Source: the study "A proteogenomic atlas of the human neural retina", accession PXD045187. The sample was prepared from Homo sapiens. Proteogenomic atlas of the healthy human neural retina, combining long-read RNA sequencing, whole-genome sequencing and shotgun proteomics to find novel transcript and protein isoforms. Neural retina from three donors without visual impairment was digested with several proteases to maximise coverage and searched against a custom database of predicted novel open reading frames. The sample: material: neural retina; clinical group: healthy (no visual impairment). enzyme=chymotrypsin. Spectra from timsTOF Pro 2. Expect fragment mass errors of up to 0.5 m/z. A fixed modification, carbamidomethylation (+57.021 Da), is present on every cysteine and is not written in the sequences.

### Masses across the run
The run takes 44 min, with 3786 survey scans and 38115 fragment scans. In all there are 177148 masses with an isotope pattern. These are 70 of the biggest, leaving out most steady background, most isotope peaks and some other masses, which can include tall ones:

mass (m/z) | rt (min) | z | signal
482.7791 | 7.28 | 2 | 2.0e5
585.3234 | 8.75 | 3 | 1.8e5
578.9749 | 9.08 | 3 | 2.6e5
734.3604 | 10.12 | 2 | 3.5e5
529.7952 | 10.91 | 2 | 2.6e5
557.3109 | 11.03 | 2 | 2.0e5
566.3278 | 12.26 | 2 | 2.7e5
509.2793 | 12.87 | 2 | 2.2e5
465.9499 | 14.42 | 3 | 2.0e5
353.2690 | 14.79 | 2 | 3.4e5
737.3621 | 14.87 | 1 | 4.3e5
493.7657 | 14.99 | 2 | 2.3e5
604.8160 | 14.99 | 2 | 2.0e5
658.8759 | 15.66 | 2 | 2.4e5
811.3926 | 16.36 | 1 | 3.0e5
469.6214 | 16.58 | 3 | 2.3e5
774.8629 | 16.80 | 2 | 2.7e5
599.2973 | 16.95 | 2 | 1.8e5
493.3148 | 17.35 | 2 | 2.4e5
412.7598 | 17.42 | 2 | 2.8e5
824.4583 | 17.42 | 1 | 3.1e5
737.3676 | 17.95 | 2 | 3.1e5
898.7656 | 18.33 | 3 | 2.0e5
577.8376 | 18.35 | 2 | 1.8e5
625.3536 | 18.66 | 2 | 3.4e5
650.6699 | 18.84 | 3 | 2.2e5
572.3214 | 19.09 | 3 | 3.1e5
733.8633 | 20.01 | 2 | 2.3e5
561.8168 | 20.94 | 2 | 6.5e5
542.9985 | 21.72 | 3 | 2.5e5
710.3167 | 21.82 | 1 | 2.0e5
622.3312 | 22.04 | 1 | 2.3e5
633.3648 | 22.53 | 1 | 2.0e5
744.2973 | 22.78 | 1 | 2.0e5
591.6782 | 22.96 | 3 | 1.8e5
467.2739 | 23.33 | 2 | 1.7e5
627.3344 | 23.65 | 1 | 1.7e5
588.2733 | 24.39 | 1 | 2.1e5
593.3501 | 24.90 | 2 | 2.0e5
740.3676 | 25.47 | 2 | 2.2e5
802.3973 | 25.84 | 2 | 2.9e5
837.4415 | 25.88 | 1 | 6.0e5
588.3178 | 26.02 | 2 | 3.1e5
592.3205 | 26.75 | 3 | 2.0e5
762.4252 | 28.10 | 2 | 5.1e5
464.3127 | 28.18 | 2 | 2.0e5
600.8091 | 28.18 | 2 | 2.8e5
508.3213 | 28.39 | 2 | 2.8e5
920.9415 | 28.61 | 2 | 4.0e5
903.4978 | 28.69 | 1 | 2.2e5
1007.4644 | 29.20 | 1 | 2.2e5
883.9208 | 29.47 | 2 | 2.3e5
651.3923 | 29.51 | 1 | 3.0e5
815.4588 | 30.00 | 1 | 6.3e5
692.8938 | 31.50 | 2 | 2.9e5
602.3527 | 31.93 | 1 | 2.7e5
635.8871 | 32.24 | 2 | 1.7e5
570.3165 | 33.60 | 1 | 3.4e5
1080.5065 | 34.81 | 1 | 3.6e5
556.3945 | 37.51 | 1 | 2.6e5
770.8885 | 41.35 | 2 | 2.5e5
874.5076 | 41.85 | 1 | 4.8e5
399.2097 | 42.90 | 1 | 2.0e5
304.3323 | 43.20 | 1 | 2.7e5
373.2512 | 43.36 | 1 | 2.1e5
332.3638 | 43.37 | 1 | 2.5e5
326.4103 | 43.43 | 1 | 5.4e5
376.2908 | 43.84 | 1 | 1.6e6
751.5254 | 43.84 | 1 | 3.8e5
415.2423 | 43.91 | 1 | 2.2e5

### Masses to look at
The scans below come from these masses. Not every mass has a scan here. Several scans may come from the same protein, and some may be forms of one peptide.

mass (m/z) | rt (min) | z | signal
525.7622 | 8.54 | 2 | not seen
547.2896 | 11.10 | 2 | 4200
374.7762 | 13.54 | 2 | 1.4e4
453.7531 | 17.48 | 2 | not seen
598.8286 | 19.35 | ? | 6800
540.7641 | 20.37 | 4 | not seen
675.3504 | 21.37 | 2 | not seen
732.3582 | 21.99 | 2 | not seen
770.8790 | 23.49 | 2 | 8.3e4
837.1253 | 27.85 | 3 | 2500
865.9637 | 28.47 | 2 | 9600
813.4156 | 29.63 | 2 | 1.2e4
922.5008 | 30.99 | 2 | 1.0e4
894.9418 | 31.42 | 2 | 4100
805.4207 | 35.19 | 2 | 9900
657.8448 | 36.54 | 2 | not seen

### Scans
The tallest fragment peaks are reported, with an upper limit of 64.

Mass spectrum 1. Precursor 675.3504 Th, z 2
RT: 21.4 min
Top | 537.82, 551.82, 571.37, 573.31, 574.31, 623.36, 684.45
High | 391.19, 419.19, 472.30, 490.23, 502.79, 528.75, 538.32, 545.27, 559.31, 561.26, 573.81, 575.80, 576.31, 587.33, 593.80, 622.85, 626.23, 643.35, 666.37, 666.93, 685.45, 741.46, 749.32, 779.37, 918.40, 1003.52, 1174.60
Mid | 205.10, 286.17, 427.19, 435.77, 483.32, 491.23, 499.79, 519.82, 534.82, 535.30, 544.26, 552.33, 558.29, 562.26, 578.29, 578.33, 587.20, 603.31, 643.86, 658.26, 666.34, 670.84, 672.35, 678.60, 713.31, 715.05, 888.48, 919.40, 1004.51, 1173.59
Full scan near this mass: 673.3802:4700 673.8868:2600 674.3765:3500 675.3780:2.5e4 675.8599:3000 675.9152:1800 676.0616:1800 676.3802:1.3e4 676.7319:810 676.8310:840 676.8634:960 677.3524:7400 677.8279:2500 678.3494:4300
Best match: TEKIVIGM(ox)DVAAS
Conf.: firm
Fragment ions: 472.30 b4, 571.37 b5, 587.33 b11 2+, 622.85 b12 2+, 684.45 b6, 685.45 b6 iso1, 741.46 b7, 779.37 y8, 888.48 b8, 1003.52 b9, 1004.51 b9 iso1, 1173.59 b11

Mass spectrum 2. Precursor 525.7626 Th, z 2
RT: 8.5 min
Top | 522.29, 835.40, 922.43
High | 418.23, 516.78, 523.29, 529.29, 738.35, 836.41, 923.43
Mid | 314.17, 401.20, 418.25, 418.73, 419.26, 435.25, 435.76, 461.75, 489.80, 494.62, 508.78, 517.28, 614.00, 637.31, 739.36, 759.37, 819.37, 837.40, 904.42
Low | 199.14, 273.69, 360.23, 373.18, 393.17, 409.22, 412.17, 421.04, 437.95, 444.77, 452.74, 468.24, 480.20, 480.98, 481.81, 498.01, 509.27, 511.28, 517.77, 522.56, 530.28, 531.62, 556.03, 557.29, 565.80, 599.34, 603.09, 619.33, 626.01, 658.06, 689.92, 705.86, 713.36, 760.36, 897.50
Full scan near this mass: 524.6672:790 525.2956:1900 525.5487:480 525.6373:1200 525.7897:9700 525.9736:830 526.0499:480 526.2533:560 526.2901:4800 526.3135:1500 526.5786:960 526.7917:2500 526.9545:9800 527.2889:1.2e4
Best match: KSPTDPSRY
Conf.: firm
Fragment ions: 199.14 b2-NH3, 418.23 y7 2+, 461.75 y8 2+, 511.28 b5-H2O, 516.78 parent-H2O 2+, 522.29 y4, 529.29 b5, 530.28 b5 iso1, 619.33 y5-H2O, 637.31 y5, 713.36 b7, 738.35 y6, 739.36 y6 iso1, 835.40 y7, 836.41 y7 iso1, 904.42 y8-H2O, 922.43 y8, 923.43 y8 iso1

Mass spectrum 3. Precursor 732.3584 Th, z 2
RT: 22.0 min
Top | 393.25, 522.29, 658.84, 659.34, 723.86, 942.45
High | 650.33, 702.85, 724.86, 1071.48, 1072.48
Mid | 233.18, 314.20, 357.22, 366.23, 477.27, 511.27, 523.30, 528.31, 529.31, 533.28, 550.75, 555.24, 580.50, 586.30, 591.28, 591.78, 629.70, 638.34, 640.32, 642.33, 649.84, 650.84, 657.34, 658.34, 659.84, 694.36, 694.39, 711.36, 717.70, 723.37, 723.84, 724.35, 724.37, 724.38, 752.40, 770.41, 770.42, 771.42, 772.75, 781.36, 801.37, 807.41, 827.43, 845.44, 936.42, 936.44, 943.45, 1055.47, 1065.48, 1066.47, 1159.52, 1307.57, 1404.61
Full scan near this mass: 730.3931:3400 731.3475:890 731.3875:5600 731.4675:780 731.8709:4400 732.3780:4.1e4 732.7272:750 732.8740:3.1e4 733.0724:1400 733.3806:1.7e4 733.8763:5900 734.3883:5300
Best match: RIEEELGDEARF
Conf.: firm
Fragment ions: 393.25 y3, 511.27 b4-NH3, 522.29 y4, 523.30 y4 iso1, 528.31 b4, 533.28 y9 2+, 640.32 b5-NH3, 649.84 b11 2+, 657.34 b5, 658.34 b5 iso1, 694.36 y6, 723.37 parent-H2O 2+, 752.40 b6-H2O, 770.41 b6, 807.41 y7, 827.43 b7, 936.42 y8, 942.45 b8, 943.45 b8 iso1, 1065.48 y9, 1066.47 y9 iso1, 1071.48 b9, 1072.48 b9 iso1, 1307.57 y11

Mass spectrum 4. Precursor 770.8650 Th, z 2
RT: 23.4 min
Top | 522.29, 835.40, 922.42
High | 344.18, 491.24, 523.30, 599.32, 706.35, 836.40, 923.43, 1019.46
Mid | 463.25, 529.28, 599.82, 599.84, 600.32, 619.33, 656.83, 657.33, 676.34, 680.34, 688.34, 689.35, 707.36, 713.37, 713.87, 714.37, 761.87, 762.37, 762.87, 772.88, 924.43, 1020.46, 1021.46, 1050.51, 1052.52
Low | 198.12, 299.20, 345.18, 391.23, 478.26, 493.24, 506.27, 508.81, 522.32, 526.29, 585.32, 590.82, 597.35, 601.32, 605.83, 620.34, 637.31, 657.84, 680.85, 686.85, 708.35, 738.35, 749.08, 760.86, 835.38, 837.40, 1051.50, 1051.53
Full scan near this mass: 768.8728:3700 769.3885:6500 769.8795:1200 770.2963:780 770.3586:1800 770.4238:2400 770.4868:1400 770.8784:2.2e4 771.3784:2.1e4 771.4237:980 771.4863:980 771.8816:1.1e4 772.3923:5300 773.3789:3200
Relative to scan 2, the neutral mass is about 490.20 Da heavier. Recurring here: scan 2's y4, y5, y6, y7 and y8. Moved by the same mass: scan 2's b5 to 1019.46 (b9 here).
Best match: DLDFKSPTDPSRY
Conf.: firm
Fragment ions: 344.18 b3, 463.25 a4, 491.24 b4, 522.29 y4, 599.32 y10 2+, 619.33 b5, 637.31 y5, 656.83 y11 2+, 688.34 b6-H2O, 706.35 b6, 707.36 b6 iso1, 713.37 y12 2+, 738.35 y6, 761.87 parent-H2O 2+, 835.40 y7, 836.40 y7 iso1, 922.42 y8, 923.43 y8 iso1, 1019.46 b9, 1020.46 b9 iso1, 1050.51 y9, 1051.50 y9 iso1

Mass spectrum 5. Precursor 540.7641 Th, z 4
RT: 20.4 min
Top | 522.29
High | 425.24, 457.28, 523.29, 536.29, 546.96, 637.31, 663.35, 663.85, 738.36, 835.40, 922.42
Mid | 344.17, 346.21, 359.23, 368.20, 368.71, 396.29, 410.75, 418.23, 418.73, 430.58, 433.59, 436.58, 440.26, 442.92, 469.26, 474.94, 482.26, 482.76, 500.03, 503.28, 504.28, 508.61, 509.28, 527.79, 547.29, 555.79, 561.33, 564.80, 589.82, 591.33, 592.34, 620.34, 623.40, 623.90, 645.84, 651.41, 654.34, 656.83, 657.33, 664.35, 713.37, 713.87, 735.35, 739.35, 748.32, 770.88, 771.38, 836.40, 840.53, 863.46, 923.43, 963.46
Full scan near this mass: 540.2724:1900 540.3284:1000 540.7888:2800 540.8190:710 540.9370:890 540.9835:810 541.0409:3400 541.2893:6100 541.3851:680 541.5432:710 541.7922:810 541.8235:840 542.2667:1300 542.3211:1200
Relative to scan 4, the neutral mass is about 619.31 Da heavier. Shared peaks include scan 4's y4, y5, y6, y7, y8, y11 2+ and y12 2+. Moved by the same mass: that scan's b3 to 963.46 (b8 here).
Best match: RDGKYDLDFKSPTDPSRY
Conf.: firm
Fragment ions: 368.20 b6 2+, 418.23 y7 2+, 425.24 y3, 440.26 b4-NH3, 457.28 b4, 482.26 b8 2+, 522.29 y4, 523.29 y4 iso1, 536.29 parent-H2O 4+, 546.96 b9-H2O 2+ or b14 3+, 555.79 b9 2+, 592.34 a5, 620.34 b5, 637.31 y5, 656.83 y11 2+, 663.35 b11 2+, 713.37 y12 2+, 735.35 b6, 738.36 y6, 739.35 y6 iso1, 770.88 y13 2+, 835.40 y7, 836.40 y7 iso1, 922.42 y8, 923.43 y8 iso1, 963.46 b8

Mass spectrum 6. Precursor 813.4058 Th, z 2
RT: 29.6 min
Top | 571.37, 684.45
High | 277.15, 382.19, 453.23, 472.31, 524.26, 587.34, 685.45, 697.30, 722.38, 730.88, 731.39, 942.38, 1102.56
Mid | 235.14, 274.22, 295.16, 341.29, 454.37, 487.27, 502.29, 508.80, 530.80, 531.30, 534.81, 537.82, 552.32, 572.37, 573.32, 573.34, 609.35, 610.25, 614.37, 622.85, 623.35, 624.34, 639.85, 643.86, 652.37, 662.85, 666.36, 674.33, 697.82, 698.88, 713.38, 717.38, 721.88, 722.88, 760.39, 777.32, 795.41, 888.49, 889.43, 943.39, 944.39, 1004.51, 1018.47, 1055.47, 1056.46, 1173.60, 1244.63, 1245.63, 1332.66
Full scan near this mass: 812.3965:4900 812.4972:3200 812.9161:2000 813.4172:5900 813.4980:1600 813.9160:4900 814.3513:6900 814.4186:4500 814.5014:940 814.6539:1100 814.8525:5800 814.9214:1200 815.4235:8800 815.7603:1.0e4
Against scan 1, this peptide measures about 276.11 Da heavier. The peaks in common include that scan's b4, b5, b6, b8, b11, b11 2+ and b12 2+. Shifted by that mass: scan 1's y8 to 1055.47 (y10 here).
Best match: TEKIVIGM(ox)DVAASEF
Conf.: firm
Fragment ions: 277.15 y2-H2O, 295.16 y2, 341.29 b3-H2O, 382.19 y3, 453.23 y4, 472.31 b4, 502.29 b9 2+, 524.26 y5, 571.37 b5, 572.37 b5 iso1, 587.34 b11 2+, 622.85 b12 2+, 623.35 y6, 666.36 b6-H2O or b13 2+, 684.45 b6, 685.45 b6 iso1, 730.88 b14 2+, 888.49 b8, 942.38 y9, 943.39 y9 iso1, 1055.47 y10, 1102.56 b10, 1173.60 b11, 1244.63 b12, 1245.63 b12 iso1

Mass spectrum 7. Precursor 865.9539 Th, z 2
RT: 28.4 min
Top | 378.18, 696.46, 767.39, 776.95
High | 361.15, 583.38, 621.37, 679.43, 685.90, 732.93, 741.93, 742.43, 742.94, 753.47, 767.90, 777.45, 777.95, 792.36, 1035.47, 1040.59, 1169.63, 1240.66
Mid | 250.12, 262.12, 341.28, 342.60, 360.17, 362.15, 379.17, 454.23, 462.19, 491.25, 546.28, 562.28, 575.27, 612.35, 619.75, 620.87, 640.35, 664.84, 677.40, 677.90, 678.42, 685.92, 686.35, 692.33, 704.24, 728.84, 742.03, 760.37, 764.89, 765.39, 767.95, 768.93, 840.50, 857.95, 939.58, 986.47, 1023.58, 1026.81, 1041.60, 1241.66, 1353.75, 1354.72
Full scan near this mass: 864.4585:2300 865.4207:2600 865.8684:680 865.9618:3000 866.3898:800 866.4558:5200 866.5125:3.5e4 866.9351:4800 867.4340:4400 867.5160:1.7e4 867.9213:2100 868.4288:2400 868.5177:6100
Best match: LKVNQIGSVTEAIQAC
Conf.: firm
Fragment ions: 250.12 y2, 341.28 b3, 360.17 y3-H2O, 361.15 y3-NH3, 378.18 y3, 379.17 y3 iso1, 491.25 y4, 562.28 y5, 583.38 b5, 679.43 b6-NH3, 696.46 b6, 753.47 b7, 776.95 b15 2+, 792.36 y7, 840.50 b8, 939.58 b9, 1023.58 b10-NH3, 1035.47 y10, 1040.59 b10, 1041.60 b10 iso1, 1169.63 b11, 1240.66 b12, 1241.66 b12 iso1, 1353.75 b13

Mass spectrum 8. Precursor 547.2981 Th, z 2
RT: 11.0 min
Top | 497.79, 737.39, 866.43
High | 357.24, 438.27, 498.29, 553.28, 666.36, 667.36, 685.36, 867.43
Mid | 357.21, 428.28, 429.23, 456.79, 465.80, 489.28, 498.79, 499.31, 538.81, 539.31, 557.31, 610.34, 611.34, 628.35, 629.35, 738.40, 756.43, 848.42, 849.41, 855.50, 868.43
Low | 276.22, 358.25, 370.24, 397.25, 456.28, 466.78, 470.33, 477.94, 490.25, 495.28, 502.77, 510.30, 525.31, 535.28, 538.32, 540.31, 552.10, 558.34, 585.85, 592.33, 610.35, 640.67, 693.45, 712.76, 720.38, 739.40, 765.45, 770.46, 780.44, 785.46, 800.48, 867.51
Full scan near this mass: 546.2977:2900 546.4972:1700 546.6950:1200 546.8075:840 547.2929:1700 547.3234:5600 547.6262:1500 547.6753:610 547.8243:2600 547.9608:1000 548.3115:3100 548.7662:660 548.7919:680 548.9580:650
Best match: VKEAIDKAGY
Conf.: firm
Fragment ions: 357.24 b3, 358.25 b3 iso1, 428.28 b4, 438.27 y4, 456.79 b9 2+, 497.79 y9 2+, 535.28 y5-H2O, 553.28 y5, 628.35 a6, 666.36 y6, 720.38 y7-NH3, 737.39 y7, 738.40 y7 iso1, 756.43 a7, 848.42 y8-H2O, 855.50 b8, 866.43 y8, 867.43 y8 iso1

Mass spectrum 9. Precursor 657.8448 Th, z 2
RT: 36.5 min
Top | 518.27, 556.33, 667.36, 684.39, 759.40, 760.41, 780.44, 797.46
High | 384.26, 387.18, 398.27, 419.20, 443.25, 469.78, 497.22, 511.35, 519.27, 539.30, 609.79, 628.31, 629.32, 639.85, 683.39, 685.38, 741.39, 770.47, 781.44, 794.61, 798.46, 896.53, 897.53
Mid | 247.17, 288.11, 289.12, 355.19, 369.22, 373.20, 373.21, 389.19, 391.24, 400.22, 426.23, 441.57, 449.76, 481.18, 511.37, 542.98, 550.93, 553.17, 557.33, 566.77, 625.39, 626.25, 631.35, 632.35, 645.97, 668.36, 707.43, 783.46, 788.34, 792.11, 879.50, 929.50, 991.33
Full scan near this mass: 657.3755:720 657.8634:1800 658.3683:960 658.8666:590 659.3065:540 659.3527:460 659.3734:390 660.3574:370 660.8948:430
Best match: TANVGIQIVGDDL
Conf.: firm
Fragment ions: 247.17 y2, 369.22 b4-NH3, 419.20 y4, 426.23 b5-NH3, 443.25 b5, 518.27 y5, 519.27 y5 iso1, 539.30 b6-NH3, 556.33 b6, 557.33 b6 iso1, 631.35 y6, 667.36 b7-NH3, 668.36 b7-NH3 iso1, 684.39 b7, 685.38 b7 iso1, 741.39 y7-H2O, 759.40 y7, 780.44 b8-NH3, 781.44 b8-NH3 iso1, 797.46 b8, 798.46 b8 iso1, 879.50 b9-NH3, 896.53 b9, 929.50 y9

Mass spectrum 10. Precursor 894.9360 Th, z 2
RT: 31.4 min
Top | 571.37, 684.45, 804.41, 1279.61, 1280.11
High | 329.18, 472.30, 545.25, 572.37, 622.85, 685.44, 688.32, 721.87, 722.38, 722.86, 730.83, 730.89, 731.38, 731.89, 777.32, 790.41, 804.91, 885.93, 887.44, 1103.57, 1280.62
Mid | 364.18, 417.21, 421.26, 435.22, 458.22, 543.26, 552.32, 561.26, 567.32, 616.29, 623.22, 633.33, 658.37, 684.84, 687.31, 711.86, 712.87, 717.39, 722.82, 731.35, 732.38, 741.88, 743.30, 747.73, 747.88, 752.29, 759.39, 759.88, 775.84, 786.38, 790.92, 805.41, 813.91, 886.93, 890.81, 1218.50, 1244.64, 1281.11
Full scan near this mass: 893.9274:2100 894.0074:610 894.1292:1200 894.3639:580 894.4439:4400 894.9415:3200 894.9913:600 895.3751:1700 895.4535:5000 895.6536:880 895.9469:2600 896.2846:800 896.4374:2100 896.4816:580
Compared with scan 6, this peptide measures about 163.06 Da heavier. Recurring here: that scan's b4, b5, b6, b12 and b14 2+. Moved by the same mass: scan 6's y2 to 458.22 (y3 here), y3 to 545.25 (y4 here), y4 to 616.29 (y5 here), y5 to 687.31 (y6 here), y6 to 786.38 (y7 here).
Best match: TEKIVIGM(ox)DVAASEFY
Conf.: firm
Fragment ions: 329.18 y2, 458.22 y3, 472.30 b4, 545.25 y4, 571.37 b5, 572.37 b5 iso1, 616.29 y5, 684.45 b6, 687.31 y6, 730.89 b14 2+, 786.38 y7, 804.41 b15 2+, 885.93 parent-H2O 2+, 1218.50 y11, 1244.64 b12

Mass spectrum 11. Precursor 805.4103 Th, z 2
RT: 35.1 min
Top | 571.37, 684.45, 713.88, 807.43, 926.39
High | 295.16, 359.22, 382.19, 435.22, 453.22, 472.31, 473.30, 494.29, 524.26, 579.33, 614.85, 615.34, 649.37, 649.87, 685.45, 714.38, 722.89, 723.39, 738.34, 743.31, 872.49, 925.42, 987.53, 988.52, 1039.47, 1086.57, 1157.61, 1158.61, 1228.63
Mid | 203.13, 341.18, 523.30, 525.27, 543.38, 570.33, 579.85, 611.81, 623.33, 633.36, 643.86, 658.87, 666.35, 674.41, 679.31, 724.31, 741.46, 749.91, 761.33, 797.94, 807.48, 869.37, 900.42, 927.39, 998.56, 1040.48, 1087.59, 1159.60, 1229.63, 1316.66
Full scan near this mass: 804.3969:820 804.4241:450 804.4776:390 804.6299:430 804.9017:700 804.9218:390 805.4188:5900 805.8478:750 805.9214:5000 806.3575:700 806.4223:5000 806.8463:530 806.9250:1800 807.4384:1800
Compared with scan 6, this peptide measures about 15.99 Da lighter. Recurring here: that scan's b4, b5, b6, y2, y3, y4, y5 and y6. Shifted by that mass, divided by the ion's charge: scan 6's b8 to 872.49, b9 2+ to 494.29, b10 to 1086.57, b11 to 1157.61, b11 2+ to 579.33.
Best match: TEKIVIGMDVAASEF
Conf.: firm
Fragment ions: 203.13 a2, 295.16 y2, 341.18 b3-H2O, 359.22 b3, 382.19 y3, 435.22 y4-H2O, 453.22 y4, 472.31 b4, 494.29 b9 2+, 524.26 y5, 525.27 y5 iso1, 543.38 a5, 571.37 b5, 579.33 b11 2+, 614.85 b12 2+, 623.33 y6, 666.35 b6-H2O, 684.45 b6, 685.45 b6 iso1, 722.89 b14 2+, 738.34 y7, 741.46 b7, 869.37 y8, 872.49 b8, 926.39 y9, 927.39 y9 iso1, 987.53 b9, 1039.47 y10, 1040.48 y10 iso1, 1086.57 b10, 1087.59 b10 iso1, 1157.61 b11, 1228.63 b12, 1229.63 b12 iso1

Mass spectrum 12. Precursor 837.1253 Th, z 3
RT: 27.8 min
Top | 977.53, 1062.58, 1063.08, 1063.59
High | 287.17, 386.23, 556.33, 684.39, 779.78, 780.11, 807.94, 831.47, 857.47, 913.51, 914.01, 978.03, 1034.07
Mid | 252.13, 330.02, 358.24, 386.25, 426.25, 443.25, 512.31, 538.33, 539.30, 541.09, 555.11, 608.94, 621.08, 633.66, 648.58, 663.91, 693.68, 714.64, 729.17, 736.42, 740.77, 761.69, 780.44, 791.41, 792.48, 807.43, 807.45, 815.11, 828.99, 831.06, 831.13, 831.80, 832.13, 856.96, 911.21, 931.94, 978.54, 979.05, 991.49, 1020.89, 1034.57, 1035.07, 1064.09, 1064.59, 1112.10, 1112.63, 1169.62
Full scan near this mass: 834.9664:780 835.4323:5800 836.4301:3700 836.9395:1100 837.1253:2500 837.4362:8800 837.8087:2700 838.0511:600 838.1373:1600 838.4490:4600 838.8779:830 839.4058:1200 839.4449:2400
Against scan 9, the neutral mass is about 1194.68 Da heavier. Recurring here: that scan's b5, b6 and b7.
Best match: TANVGIQIVGDDLTVTNPKRIER
Conf.: good
Fragment ions: 358.24 a4, 386.23 b4, 426.25 b5-NH3, 443.25 b5, 538.33 b6-H2O, 539.30 b6-NH3, 556.33 b6, 663.91 y11 2+, 684.39 b7, 780.11 y21 3+, 780.44 b8-NH3 or y6-H2O, 807.45 y14 2+, 831.47 parent-H2O 3+, 914.01 y16 2+, 977.53 y17 2+, 1034.07 y18 2+, 1062.58 y19 2+, 1112.10 y20 2+, 1112.63 y9, 1169.62 y21 2+

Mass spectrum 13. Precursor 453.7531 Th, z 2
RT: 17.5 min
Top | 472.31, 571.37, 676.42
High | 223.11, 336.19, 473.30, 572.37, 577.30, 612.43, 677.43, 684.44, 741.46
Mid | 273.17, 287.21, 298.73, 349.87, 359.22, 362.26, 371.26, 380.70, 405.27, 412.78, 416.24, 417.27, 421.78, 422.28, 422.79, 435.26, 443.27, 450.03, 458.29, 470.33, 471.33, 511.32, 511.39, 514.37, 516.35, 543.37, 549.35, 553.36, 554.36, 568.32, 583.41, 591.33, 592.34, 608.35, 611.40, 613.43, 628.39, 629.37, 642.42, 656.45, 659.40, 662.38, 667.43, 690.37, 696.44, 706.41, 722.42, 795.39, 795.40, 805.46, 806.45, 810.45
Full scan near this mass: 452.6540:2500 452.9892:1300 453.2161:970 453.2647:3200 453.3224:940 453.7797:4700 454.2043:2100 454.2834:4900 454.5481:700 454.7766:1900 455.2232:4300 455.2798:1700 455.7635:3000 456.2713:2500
Relative to scan 1, the neutral mass is about 443.19 Da lighter. Shared peaks include scan 1's b4, b5, b6 and b7. Moved by the same mass: scan 1's y8 to 336.19 (y3 here).
Best match: TEKIVIGM(ox)
Conf.: firm
Fragment ions: 223.11 y2, 336.19 y3, 359.22 b3, 417.27 y4-H2O, 435.26 y4, 472.31 b4, 473.30 b4 iso1, 543.37 a5, 553.36 b5-H2O, 571.37 b5, 572.37 b5 iso1, 656.45 a6, 659.40 y6-NH3, 667.43 b6-NH3, 676.42 y6, 684.44 b6, 741.46 b7, 805.46 y7

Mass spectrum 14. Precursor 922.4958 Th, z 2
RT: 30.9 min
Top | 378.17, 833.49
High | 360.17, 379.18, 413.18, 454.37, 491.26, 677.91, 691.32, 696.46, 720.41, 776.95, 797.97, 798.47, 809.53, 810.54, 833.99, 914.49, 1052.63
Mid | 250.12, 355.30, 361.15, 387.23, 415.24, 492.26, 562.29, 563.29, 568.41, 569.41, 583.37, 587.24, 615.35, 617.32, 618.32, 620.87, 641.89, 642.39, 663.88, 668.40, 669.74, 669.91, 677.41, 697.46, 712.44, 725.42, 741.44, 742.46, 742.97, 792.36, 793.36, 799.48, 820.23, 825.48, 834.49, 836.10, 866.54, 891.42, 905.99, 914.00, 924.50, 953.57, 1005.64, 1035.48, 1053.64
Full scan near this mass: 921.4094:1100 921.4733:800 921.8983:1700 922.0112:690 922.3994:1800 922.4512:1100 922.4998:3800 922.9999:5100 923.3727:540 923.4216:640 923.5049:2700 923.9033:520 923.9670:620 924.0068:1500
Compared with scan 7, this peptide measures about 113.08 Da heavier. Recurring here: scan 7's y2, y3, y4, y5, y7 and y10. Moved by the same mass: that scan's b3 to 454.37 (b4 here), b5 to 696.46 (b6 here), b6 to 809.53 (b7 here), b7 to 866.54 (b8 here), b8 to 953.57 (b9 here).
Best match: LLKVNQIGSVTEAIQAC
Conf.: firm
Fragment ions: 250.12 y2, 355.30 b3, 360.17 y3-H2O, 378.17 y3, 379.18 y3 iso1, 454.37 b4, 491.26 y4, 562.29 y5, 568.41 b5, 691.32 y6, 696.46 b6, 697.46 b6 iso1, 792.36 y7, 797.97 b15 2+, 809.53 b7, 810.54 b7 iso1, 833.49 b16 2+, 866.54 b8, 891.42 y8, 953.57 b9, 1035.48 y10, 1052.63 b10, 1053.64 b10 iso1

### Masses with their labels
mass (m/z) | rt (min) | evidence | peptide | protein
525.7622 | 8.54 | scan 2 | KSPTDPSRY | ENO2
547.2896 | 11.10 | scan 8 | VKEAIDKAGY | ENO2
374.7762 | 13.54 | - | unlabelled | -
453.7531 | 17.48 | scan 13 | TEKIVIGM(ox) | ENO2
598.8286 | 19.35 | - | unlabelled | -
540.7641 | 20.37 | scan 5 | RDGKYDLDFKSPTDPSRY | ENO2
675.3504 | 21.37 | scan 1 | TEKIVIGM(ox)DVAAS | ENO2
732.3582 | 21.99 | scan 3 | RIEEELGDEARF | ENO2
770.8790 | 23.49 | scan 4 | DLDFKSPTDPSRY | ENO2
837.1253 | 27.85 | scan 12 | TANVGIQIVGDDLTVTNPKRIER | ENO2
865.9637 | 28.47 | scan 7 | LKVNQIGSVTEAIQAC | ENO2
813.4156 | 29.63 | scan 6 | TEKIVIGM(ox)DVAASEF | ENO2
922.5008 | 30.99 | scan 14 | LLKVNQIGSVTEAIQAC | ENO2
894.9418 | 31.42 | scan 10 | TEKIVIGM(ox)DVAASEFY | ENO2
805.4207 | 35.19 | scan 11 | TEKIVIGMDVAASEF | ENO2
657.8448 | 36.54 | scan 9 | TANVGIQIVGDDL | ENO2

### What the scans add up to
- Scans 1, 2, 3, 4, 5, 6, 7, 8, 9, 10, 11, 12, 13 and 14: 13 peptides of Gamma-enolase (ENO2, P09104). These scans cover residues 227-270, 308-330, 341-357 and 412-423 of its 434 residues.